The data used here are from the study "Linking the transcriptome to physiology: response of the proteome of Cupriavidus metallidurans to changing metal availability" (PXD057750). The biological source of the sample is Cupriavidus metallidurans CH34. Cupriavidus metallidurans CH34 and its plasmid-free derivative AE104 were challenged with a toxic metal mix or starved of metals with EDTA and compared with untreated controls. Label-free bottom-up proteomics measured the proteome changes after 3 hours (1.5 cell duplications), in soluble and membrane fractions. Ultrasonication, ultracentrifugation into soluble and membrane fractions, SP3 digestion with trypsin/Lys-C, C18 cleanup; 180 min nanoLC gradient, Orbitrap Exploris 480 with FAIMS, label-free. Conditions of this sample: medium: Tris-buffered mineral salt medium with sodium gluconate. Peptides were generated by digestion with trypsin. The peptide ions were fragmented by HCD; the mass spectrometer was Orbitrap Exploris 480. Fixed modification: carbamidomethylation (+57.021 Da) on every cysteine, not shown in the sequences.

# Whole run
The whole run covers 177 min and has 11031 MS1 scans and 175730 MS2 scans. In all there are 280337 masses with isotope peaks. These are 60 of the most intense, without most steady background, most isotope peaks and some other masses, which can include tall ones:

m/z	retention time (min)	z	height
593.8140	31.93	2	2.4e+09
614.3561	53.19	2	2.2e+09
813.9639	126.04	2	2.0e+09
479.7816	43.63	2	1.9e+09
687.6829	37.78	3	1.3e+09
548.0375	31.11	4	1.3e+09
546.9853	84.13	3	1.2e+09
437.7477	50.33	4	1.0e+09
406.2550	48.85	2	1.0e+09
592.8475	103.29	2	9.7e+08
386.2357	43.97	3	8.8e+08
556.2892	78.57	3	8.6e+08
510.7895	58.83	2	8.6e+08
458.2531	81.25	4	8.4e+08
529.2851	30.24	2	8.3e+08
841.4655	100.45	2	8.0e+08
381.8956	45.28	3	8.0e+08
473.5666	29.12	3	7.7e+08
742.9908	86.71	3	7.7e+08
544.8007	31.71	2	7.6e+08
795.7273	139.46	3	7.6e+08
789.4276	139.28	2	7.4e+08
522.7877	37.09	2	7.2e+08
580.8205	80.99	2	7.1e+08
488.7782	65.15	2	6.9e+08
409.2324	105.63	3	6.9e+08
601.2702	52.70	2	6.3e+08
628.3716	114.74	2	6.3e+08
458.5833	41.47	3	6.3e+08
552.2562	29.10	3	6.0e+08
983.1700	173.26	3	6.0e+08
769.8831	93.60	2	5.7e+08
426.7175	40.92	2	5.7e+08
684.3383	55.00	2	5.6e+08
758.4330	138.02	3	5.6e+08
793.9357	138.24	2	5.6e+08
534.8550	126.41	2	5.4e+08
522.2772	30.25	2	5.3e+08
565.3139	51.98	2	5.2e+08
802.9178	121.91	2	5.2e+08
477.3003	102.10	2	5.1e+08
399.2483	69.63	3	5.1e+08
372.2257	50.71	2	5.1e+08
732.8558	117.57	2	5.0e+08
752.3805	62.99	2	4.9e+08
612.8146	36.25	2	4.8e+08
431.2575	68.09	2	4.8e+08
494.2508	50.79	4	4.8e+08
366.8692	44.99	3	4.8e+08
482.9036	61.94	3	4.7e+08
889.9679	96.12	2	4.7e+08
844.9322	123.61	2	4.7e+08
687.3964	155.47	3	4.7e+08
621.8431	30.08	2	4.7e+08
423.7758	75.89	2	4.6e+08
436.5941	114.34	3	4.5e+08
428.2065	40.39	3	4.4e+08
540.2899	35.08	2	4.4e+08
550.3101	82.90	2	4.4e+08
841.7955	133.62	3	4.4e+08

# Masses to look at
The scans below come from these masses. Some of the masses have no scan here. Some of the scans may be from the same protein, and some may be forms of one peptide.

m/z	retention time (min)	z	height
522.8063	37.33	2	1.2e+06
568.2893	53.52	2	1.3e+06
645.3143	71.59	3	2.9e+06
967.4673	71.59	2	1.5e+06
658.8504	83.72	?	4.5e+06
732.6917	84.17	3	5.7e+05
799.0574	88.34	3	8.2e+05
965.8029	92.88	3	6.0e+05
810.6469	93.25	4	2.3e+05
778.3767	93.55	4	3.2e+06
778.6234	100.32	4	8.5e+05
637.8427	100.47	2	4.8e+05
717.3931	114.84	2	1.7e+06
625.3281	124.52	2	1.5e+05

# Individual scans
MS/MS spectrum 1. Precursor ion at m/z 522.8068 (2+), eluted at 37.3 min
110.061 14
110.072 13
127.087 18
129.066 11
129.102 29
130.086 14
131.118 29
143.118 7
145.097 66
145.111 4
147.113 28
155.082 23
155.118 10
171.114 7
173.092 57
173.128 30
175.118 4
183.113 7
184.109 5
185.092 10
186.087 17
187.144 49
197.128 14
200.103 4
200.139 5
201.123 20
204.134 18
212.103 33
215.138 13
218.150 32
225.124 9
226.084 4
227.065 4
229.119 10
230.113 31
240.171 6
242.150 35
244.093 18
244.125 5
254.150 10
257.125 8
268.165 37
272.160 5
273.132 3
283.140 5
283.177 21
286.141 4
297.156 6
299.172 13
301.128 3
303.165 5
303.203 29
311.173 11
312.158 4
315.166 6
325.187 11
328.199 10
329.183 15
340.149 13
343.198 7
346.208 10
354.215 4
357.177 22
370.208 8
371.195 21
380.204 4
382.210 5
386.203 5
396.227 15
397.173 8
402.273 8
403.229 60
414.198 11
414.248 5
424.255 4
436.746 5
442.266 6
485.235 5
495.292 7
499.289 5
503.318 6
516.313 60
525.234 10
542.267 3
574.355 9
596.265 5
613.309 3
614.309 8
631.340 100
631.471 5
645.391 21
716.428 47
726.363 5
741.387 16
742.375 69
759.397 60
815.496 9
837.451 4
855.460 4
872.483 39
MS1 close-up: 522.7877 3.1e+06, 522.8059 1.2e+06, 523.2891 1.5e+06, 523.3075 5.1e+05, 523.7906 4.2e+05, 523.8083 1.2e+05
Suggested sequence: GATVAAATVVGK
Est. probability: 99%
Lower-ranked matches: none
Source protein: Large ribosomal subunit protein uL18 (rplR, Q1LI53)
Assigned peaks: 147.113 y1; 204.134 y2; 303.203 y3; 402.273 y4; 503.318 y5; 574.355 y6; 645.391 y7; 716.428 y8; 815.496 y9; 129.066 b2; 230.113 b3; 329.183 b4; 129.102 y1-H2O; 130.086 y1-NH3; 212.103 b3-H2O; 311.173 b4-H2O; 382.210 b5-H2O

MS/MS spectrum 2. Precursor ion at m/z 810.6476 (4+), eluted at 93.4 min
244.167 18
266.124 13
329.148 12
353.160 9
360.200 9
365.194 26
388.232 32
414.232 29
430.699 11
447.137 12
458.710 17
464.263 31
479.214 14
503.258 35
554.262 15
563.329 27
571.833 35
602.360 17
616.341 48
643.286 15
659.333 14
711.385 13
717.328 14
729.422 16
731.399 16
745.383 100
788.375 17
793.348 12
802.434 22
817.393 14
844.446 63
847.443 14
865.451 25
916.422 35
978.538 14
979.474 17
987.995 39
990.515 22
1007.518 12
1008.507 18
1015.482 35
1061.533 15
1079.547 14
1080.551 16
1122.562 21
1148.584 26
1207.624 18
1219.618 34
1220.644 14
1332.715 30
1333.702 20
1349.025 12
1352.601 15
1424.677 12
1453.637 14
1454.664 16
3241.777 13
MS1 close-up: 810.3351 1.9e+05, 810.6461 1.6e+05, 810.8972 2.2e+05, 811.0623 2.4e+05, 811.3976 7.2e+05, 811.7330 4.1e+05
Suggested sequence: TN[Deamidated]SHIYAQVYSPCGTQVLASASTAEAEVRK
Est. probability: 85%
Lower-ranked matches: none
Source protein: Large ribosomal subunit protein uL18 (rplR, Q1LI53)
Assigned peaks: 602.360 y5; 731.399 y6; 802.434 y7; 990.515 y9; 1148.584 y11; 1219.618 y12; 1332.715 y13; 987.995 y19^2+; 979.474 y27^3+; 1008.507 y28^3+; 554.262 b5; 717.328 b6; 916.422 b8; 458.710 b8^2+; 1015.482 b9; 643.286 PCGTQV internal

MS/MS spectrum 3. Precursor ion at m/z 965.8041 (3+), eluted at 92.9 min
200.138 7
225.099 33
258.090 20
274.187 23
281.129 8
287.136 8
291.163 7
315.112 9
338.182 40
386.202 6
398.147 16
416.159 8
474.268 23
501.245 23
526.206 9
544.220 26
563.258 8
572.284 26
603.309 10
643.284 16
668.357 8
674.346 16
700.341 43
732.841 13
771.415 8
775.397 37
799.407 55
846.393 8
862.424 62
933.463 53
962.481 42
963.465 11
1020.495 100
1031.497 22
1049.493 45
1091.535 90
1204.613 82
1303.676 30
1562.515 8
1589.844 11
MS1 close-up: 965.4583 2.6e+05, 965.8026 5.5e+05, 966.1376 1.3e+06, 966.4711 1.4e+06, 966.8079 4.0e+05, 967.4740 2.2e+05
Suggested sequence: SHIYAQVYSPCGTQVLASASTAEAEVR
Est. probability: 99%
Lower-ranked matches: none
Source protein: Large ribosomal subunit protein uL18 (rplR, Q1LI53)
Assigned peaks: 274.187 y2; 474.268 y4; 603.309 y5; 674.346 y6; 775.397 y7; 862.424 y8; 933.463 y9; 1020.495 y10; 1091.535 y11; 1204.613 y12; 1303.676 y13; 225.099 b2; 338.182 b3; 501.245 b4; 572.284 b5; 700.341 b6; 799.407 b7; 962.481 b8; 1049.493 b9; 732.841 b13^2+; 846.393 b15^2+; 386.202 y3-NH3; 1031.497 b9-H2O; 771.415 a7; 258.090 PC internal; 287.136 GTQ internal; 315.112 PCG internal; 416.159 PCGT internal; 544.220 PCGTQ internal; 643.284 PCGTQV internal

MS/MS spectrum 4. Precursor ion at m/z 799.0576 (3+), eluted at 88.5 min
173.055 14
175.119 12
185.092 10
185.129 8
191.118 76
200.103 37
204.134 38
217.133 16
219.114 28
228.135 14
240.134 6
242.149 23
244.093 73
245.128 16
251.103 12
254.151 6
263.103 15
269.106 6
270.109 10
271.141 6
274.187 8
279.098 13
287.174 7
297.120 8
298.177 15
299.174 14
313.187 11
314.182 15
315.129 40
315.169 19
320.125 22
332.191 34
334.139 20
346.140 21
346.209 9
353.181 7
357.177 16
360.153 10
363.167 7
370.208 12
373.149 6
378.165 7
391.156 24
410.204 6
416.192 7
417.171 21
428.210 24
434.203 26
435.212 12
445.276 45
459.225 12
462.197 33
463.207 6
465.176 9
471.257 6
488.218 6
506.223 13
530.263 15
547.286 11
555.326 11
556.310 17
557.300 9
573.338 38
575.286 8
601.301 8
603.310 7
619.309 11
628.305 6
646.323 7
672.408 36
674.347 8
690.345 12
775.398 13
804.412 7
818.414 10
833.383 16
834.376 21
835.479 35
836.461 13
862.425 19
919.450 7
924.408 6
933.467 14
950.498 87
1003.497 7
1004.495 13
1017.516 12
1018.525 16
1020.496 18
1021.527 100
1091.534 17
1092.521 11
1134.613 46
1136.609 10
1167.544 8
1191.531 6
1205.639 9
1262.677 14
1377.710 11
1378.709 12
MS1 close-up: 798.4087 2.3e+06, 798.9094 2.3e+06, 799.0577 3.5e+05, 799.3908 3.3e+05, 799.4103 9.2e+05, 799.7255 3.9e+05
Compared with scan 3, the neutral mass is about 500.24 Da lighter. Recurring here: that scan's y2, y5, y6, y7, y8, y9, y10 and y11. Moved by the same mass: scan 3's b6 to 200.103 (b2 here), b7 to 299.174 (b3 here).
Suggested sequence: AQVYSPCGTQVLASASTAEAEVR
Est. probability: 90%
Lower-ranked matches: none
Source protein: Large ribosomal subunit protein uL18 (rplR, Q1LI53)
Assigned peaks: 175.119 y1; 274.187 y2; 603.310 y5; 674.347 y6; 775.398 y7; 862.425 y8; 933.467 y9; 1020.496 y10; 1091.534 y11; 200.103 b2; 299.174 b3; 646.323 b6; 628.305 b6-H2O

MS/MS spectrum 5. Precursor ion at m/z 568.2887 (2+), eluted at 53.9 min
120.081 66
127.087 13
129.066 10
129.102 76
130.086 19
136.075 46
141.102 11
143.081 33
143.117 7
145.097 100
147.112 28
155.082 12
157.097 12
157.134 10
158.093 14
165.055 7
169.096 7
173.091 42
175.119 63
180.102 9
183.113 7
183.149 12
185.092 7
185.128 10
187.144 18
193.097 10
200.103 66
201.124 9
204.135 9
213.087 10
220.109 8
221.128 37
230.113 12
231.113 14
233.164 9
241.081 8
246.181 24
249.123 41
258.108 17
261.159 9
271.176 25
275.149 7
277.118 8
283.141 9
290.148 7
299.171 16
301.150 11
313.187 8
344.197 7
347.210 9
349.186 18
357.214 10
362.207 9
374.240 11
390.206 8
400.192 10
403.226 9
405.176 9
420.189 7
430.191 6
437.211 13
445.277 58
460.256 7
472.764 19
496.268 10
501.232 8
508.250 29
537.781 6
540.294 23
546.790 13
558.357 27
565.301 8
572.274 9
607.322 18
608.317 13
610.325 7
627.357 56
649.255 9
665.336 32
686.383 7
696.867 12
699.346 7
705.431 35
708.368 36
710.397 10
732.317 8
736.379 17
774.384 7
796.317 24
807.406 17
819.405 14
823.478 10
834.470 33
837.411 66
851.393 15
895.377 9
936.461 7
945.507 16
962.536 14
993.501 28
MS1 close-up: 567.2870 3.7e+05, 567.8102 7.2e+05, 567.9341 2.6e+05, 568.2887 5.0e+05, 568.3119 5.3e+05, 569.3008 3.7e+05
Suggested sequence: AAGVETVAFDR
Est. probability: 99%
Lower-ranked matches: none
Source protein: Large ribosomal subunit protein uL18 (rplR, Q1LI53)
Assigned peaks: 175.119 y1; 290.148 y2; 437.211 y3; 508.250 y4; 607.322 y5; 708.368 y6; 837.411 y7; 993.501 y9; 143.081 b2; 200.103 b3; 299.171 b4; 158.093 y1-NH3; 420.189 y3-NH3; 819.405 y7-H2O; 610.325 b7-H2O; 271.176 a4; 120.081 immonium F
Likely co-fragmented peptide: TAQEFIAQVK, 2+, precursor 567.81. Ions: 147.112 y1; 173.091 b2; 246.181 y2; 301.150 b3; 374.240 y3; 430.191 b4; 445.277 y4; 558.357 y5; 705.431 y6; 834.470 y7; 962.536 y8

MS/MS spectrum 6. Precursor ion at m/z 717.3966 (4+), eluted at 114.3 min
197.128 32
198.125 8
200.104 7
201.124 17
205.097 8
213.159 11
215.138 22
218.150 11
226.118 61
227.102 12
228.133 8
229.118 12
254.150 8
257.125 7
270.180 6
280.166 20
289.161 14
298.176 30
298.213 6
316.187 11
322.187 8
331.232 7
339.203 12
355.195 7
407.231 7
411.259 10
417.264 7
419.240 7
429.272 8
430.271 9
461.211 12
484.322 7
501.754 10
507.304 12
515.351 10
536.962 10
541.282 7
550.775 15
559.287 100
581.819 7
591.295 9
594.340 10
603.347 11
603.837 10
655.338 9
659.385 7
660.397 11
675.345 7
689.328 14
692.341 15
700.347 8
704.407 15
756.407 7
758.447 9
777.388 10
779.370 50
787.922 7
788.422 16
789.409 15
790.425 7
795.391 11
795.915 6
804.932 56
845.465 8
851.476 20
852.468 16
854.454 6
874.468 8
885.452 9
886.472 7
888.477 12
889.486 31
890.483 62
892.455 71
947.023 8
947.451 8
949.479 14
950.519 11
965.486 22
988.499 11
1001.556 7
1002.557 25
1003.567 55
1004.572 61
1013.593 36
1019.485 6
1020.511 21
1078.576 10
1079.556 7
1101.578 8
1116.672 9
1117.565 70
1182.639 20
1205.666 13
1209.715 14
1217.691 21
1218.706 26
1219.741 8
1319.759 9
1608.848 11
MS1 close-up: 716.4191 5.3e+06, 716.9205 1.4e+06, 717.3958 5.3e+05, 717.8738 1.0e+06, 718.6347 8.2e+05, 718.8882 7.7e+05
Suggested sequence: LPVHCTSLGLTLLAHAPQAQQDALLAK
Est. probability: 45%
Lower-ranked matches: none
Source protein: Transcriptional regulator, IclR family (Rmet_4271, Q1LFD9), if the peptide is right
Assigned peaks: 218.150 y2; 331.232 y3; 515.351 y5; 758.447 y7; 1182.639 y11; 787.922 y15^2+; 795.391 b7; 965.486 b9; 1078.576 b10; 201.124 y2-NH3; 886.472 y17-NH3^2+; 215.138 b4-H2O^2+; 947.023 b18-NH3^2+
Likely co-fragmented peptide: FGIPQISTGDMLR, 2+, precursor 717.87. Ions: 205.097 b2; 419.240 y3; 591.295 y5; 692.341 y6; 779.370 y7; 892.455 y8; 1020.511 y9; 1117.565 y10

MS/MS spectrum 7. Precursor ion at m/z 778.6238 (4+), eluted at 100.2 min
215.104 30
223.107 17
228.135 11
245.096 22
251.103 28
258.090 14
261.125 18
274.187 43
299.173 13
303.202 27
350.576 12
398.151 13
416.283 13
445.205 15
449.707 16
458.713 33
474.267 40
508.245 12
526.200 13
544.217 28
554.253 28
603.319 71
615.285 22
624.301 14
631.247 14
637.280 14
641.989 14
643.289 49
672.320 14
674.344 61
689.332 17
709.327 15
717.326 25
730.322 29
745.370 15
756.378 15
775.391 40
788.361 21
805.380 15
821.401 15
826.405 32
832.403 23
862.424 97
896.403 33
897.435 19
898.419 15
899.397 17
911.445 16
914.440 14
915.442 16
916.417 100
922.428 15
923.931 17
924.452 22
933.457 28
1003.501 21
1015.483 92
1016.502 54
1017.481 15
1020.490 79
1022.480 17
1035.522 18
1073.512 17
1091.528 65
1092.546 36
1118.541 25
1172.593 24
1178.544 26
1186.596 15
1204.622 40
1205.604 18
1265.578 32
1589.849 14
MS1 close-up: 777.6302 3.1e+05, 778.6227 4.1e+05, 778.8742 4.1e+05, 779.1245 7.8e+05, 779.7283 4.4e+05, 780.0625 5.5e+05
Against scan 2, this peptide measures about 128.10 Da lighter. Shared peaks include that scan's b5, b6, b8, b8^2+ and b9. Moved by the same mass: scan 2's y5 to 474.267 (y4 here), y6 to 603.319 (y5 here), y7 to 674.344 (y6 here), y9 to 862.424 (y8 here), y11 to 1020.490 (y10 here).
Suggested sequence: TN[Deamidated]SHIYAQVYSPCGTQVLASASTAEAEVR
Est. probability: 90%
Lower-ranked matches: none
Source protein: Large ribosomal subunit protein uL18 (rplR, Q1LI53)
Assigned peaks: 274.187 y2; 474.267 y4; 603.319 y5; 674.344 y6; 775.391 y7; 862.424 y8; 933.457 y9; 1020.490 y10; 1091.528 y11; 1204.622 y12; 554.253 b5; 717.326 b6; 788.361 b7; 916.417 b8; 458.713 b8^2+; 1015.483 b9; 508.245 b9^2+; 1178.544 b10; 1265.578 b11; 915.442 y9-H2O; 1073.512 y11-H2O; 1186.596 y12-H2O; 898.419 b8-H2O; 899.397 b8-NH3; 449.707 b8-H2O^2+; 223.107 YS-CO internal; 228.135 QV internal; 251.103 YS internal; 258.090 PC internal; 299.173 AQV internal; 544.217 PCGTQ internal; 643.289 PCGTQV internal

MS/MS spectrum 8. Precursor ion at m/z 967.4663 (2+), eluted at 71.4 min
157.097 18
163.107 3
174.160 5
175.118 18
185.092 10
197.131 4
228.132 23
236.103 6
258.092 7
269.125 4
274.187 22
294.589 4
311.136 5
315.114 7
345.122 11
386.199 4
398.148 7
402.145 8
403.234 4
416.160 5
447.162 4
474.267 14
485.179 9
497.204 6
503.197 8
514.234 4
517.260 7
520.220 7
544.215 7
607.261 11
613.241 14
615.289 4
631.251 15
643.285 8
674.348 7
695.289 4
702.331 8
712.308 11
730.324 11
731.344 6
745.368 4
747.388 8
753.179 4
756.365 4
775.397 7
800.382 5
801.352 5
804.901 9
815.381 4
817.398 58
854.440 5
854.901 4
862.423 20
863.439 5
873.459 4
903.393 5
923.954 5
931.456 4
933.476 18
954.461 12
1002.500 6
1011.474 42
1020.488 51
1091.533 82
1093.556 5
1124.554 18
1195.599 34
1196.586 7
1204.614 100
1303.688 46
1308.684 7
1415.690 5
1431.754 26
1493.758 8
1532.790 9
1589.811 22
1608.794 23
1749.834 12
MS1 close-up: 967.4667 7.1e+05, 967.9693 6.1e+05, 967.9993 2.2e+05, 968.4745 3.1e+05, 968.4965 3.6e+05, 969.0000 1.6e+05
Against scan 4, the neutral mass is about 461.23 Da lighter. Shared peaks include that scan's y1, y2, y6, y7, y8, y9, y10 and y11. Shifted by that mass: scan 4's b6 to 185.092 (b2 here).
Suggested sequence: SPCGTQVLASASTAEAEVR
Est. probability: 99%
Lower-ranked matches: none
Source protein: Large ribosomal subunit protein uL18 (rplR, Q1LI53)
Assigned peaks: 175.118 y1; 274.187 y2; 403.234 y3; 474.267 y4; 674.348 y6; 775.397 y7; 862.423 y8; 933.476 y9; 1020.488 y10; 1091.533 y11; 1204.614 y12; 1303.688 y13; 1431.754 y14; 1532.790 y15; 1589.811 y16; 1749.834 y17; 923.954 y18^2+; 185.092 b2; 345.122 b3; 402.145 b4; 503.197 b5; 631.251 b6; 730.324 b7; 386.199 y3-NH3; 1002.500 y10-H2O; 485.179 b5-H2O; 613.241 b6-H2O; 712.308 b7-H2O; 157.097 a2; 228.132 QV internal; 258.092 PC internal; 315.114 PCG internal; 416.160 PCGT internal; 544.215 PCGTQ internal; 643.285 PCGTQV internal

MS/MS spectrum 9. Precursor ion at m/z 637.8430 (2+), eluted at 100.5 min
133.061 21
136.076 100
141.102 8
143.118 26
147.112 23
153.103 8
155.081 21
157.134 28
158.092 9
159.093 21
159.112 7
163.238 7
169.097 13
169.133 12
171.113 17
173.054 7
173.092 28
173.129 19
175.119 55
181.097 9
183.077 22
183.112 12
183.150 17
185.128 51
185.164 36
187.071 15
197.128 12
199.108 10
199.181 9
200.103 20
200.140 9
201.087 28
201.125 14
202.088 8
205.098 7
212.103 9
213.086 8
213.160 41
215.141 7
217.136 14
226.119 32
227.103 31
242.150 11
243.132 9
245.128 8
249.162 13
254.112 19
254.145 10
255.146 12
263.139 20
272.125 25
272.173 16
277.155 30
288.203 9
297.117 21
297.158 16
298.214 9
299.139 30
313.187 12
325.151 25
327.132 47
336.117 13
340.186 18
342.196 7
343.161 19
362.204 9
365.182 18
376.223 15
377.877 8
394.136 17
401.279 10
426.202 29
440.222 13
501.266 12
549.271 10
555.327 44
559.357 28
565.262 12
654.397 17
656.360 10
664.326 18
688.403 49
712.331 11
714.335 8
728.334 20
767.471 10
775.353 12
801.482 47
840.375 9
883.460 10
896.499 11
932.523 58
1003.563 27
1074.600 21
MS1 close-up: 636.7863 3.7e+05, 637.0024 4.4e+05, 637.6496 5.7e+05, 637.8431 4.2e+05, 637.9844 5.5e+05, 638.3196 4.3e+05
Suggested sequence: EAAAMIESALLR
Est. probability: 99%
Lower-ranked matches: none
Source protein: Transcriptional regulator, IclR family (Rmet_4271, Q1LFD9)
Assigned peaks: 175.119 y1; 288.203 y2; 559.357 y5; 688.403 y6; 801.482 y7; 932.523 y8; 1003.563 y9; 1074.600 y10; 201.087 b2; 272.125 b3; 343.161 b4; 158.092 y1-NH3; 183.077 b2-H2O; 254.112 b3-H2O; 325.151 b4-H2O; 173.092 a2; 298.214 ALL internal; 202.088 b2 isotope

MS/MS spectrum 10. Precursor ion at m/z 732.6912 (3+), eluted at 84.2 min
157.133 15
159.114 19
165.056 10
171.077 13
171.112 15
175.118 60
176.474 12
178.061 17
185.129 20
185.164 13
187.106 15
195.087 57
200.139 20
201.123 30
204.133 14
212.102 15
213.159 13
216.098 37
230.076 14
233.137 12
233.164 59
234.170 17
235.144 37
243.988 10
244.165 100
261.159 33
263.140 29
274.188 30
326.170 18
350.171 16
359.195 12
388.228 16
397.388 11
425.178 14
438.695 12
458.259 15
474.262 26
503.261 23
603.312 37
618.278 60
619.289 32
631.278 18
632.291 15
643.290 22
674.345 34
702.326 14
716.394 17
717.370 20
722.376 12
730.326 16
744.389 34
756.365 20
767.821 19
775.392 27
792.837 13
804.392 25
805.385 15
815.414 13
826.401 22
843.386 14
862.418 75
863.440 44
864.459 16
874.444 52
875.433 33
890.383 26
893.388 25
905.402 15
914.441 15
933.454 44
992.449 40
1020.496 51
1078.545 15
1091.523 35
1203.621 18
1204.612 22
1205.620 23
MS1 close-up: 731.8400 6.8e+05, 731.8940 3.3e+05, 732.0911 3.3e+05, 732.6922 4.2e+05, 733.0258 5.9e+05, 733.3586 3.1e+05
Compared with scan 4, the neutral mass is about 199.10 Da lighter. The peaks in common include scan 4's y2, y5, y6, y7, y8, y9, y10 and y11.
Suggested sequence: VYSPCGTQVLASASTAEAEVR
Est. probability: 99%
Lower-ranked matches: none
Source protein: Large ribosomal subunit protein uL18 (rplR, Q1LI53)
Assigned peaks: 175.118 y1; 274.188 y2; 474.262 y4; 603.312 y5; 674.345 y6; 775.392 y7; 862.418 y8; 933.454 y9; 1020.496 y10; 1091.523 y11; 1204.612 y12; 875.433 y17^2+; 263.140 b2; 350.171 b3; 893.388 b8; 992.449 b9; 235.144 a2; 643.290 PCGTQV internal; 1205.620 y12 isotope

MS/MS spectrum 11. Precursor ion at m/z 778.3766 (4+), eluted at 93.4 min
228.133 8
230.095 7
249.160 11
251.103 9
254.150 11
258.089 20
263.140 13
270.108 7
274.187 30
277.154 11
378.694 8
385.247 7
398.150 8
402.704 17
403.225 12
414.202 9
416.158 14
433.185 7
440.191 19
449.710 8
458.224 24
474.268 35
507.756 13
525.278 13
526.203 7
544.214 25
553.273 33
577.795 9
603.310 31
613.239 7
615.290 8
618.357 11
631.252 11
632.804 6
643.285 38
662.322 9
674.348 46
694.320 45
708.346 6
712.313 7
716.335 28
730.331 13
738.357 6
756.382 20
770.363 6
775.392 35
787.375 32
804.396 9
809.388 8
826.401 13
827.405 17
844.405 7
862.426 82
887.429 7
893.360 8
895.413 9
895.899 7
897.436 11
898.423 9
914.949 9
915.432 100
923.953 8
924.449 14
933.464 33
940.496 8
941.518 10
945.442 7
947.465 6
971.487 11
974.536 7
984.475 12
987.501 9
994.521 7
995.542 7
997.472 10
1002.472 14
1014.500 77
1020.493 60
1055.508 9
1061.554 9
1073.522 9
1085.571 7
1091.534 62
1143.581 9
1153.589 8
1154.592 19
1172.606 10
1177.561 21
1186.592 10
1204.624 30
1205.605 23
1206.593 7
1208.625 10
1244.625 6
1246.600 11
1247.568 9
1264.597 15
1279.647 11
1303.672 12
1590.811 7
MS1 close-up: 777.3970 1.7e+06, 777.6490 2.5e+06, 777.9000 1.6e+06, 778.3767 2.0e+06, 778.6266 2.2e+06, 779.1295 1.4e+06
Relative to scan 7, this peptide measures about 0.99 Da lighter. The peaks in common include scan 7's y5, y6, y7, y8, y9, y10, y11 and y12. Moved by the same mass, divided by the ion's charge: that scan's b5 to 553.273, b6 to 716.335, b7 to 787.375, b8 to 915.432, b8^2+ to 458.224.
Suggested sequence: TNSHIYAQVYSPCGTQVLASASTAEAEVR
Est. probability: 99%
Lower-ranked matches: none
Source protein: Large ribosomal subunit protein uL18 (rplR, Q1LI53)
Assigned peaks: 274.187 y2; 403.225 y3; 474.268 y4; 603.310 y5; 674.348 y6; 775.392 y7; 862.426 y8; 933.464 y9; 1020.493 y10; 1091.534 y11; 1204.624 y12; 1303.672 y13; 923.953 y18^2+; 440.191 b4; 553.273 b5; 716.335 b6; 787.375 b7; 915.432 b8; 458.224 b8^2+; 1014.500 b9; 507.756 b9^2+; 1177.561 b10; 1264.597 b11; 632.804 b11^2+; 844.405 y8-H2O; 1002.472 y10-H2O; 1073.522 y11-H2O; 1186.592 y12-H2O; 914.949 y18-H2O^2+; 449.710 b8-NH3^2+; 997.472 b9-NH3; 1246.600 b11-H2O; 1247.568 b11-NH3; 895.413 b16-H2O^2+; 895.899 b16-NH3^2+; 945.442 b17-NH3^2+; 525.278 a5; 228.133 QV internal; 230.095 PC-CO internal; 249.160 IY-CO internal; 251.103 YS internal; 258.089 PC internal; 263.140 VY internal; 277.154 IY internal; 416.158 PCGT internal; 643.285 PCGTQV internal; 924.449 y18^2+ isotope

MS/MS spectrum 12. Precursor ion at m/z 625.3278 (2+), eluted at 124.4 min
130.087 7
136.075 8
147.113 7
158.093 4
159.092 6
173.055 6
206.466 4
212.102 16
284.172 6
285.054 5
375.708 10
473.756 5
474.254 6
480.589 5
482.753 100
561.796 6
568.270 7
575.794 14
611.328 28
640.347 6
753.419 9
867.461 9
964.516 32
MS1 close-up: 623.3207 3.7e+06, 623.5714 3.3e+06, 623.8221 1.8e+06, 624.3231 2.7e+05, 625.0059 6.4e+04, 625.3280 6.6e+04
Suggested sequence: none found

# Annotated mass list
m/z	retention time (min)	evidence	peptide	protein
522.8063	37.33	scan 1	GATVAAATVVGK	rplR
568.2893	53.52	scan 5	AAGVETVAFDR	rplR
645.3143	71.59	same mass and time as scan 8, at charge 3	SPCGTQVLASASTAEAEVR	rplR
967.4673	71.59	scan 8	SPCGTQVLASASTAEAEVR	rplR
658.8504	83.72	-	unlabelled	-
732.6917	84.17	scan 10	VYSPCGTQVLASASTAEAEVR	rplR
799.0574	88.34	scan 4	AQVYSPCGTQVLASASTAEAEVR	rplR
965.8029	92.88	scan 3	SHIYAQVYSPCGTQVLASASTAEAEVR	rplR
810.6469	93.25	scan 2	TN[Deamidated]SHIYAQVYSPCGTQVLASASTAEAEVRK	rplR
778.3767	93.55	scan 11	TNSHIYAQVYSPCGTQVLASASTAEAEVR	rplR
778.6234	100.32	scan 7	TN[Deamidated]SHIYAQVYSPCGTQVLASASTAEAEVR	rplR
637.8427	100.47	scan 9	EAAAMIESALLR	Transcriptional regulator, IclR family (Q1LFD9)
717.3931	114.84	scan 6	LPVHCTSLGLTLLAHAPQAQQDALLAK (only a guess)	Transcriptional regulator, IclR family (Q1LFD9), if the peptide is right
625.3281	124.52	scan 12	unlabelled	-

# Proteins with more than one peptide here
- Scans 1, 2, 3, 4, 5, 7, 8, 10 and 11: 8 peptides of Large ribosomal subunit protein uL18 (rplR, Q1LI53). These scans cover residues 32-61, 67-78 and 86-96 of its 119 residues.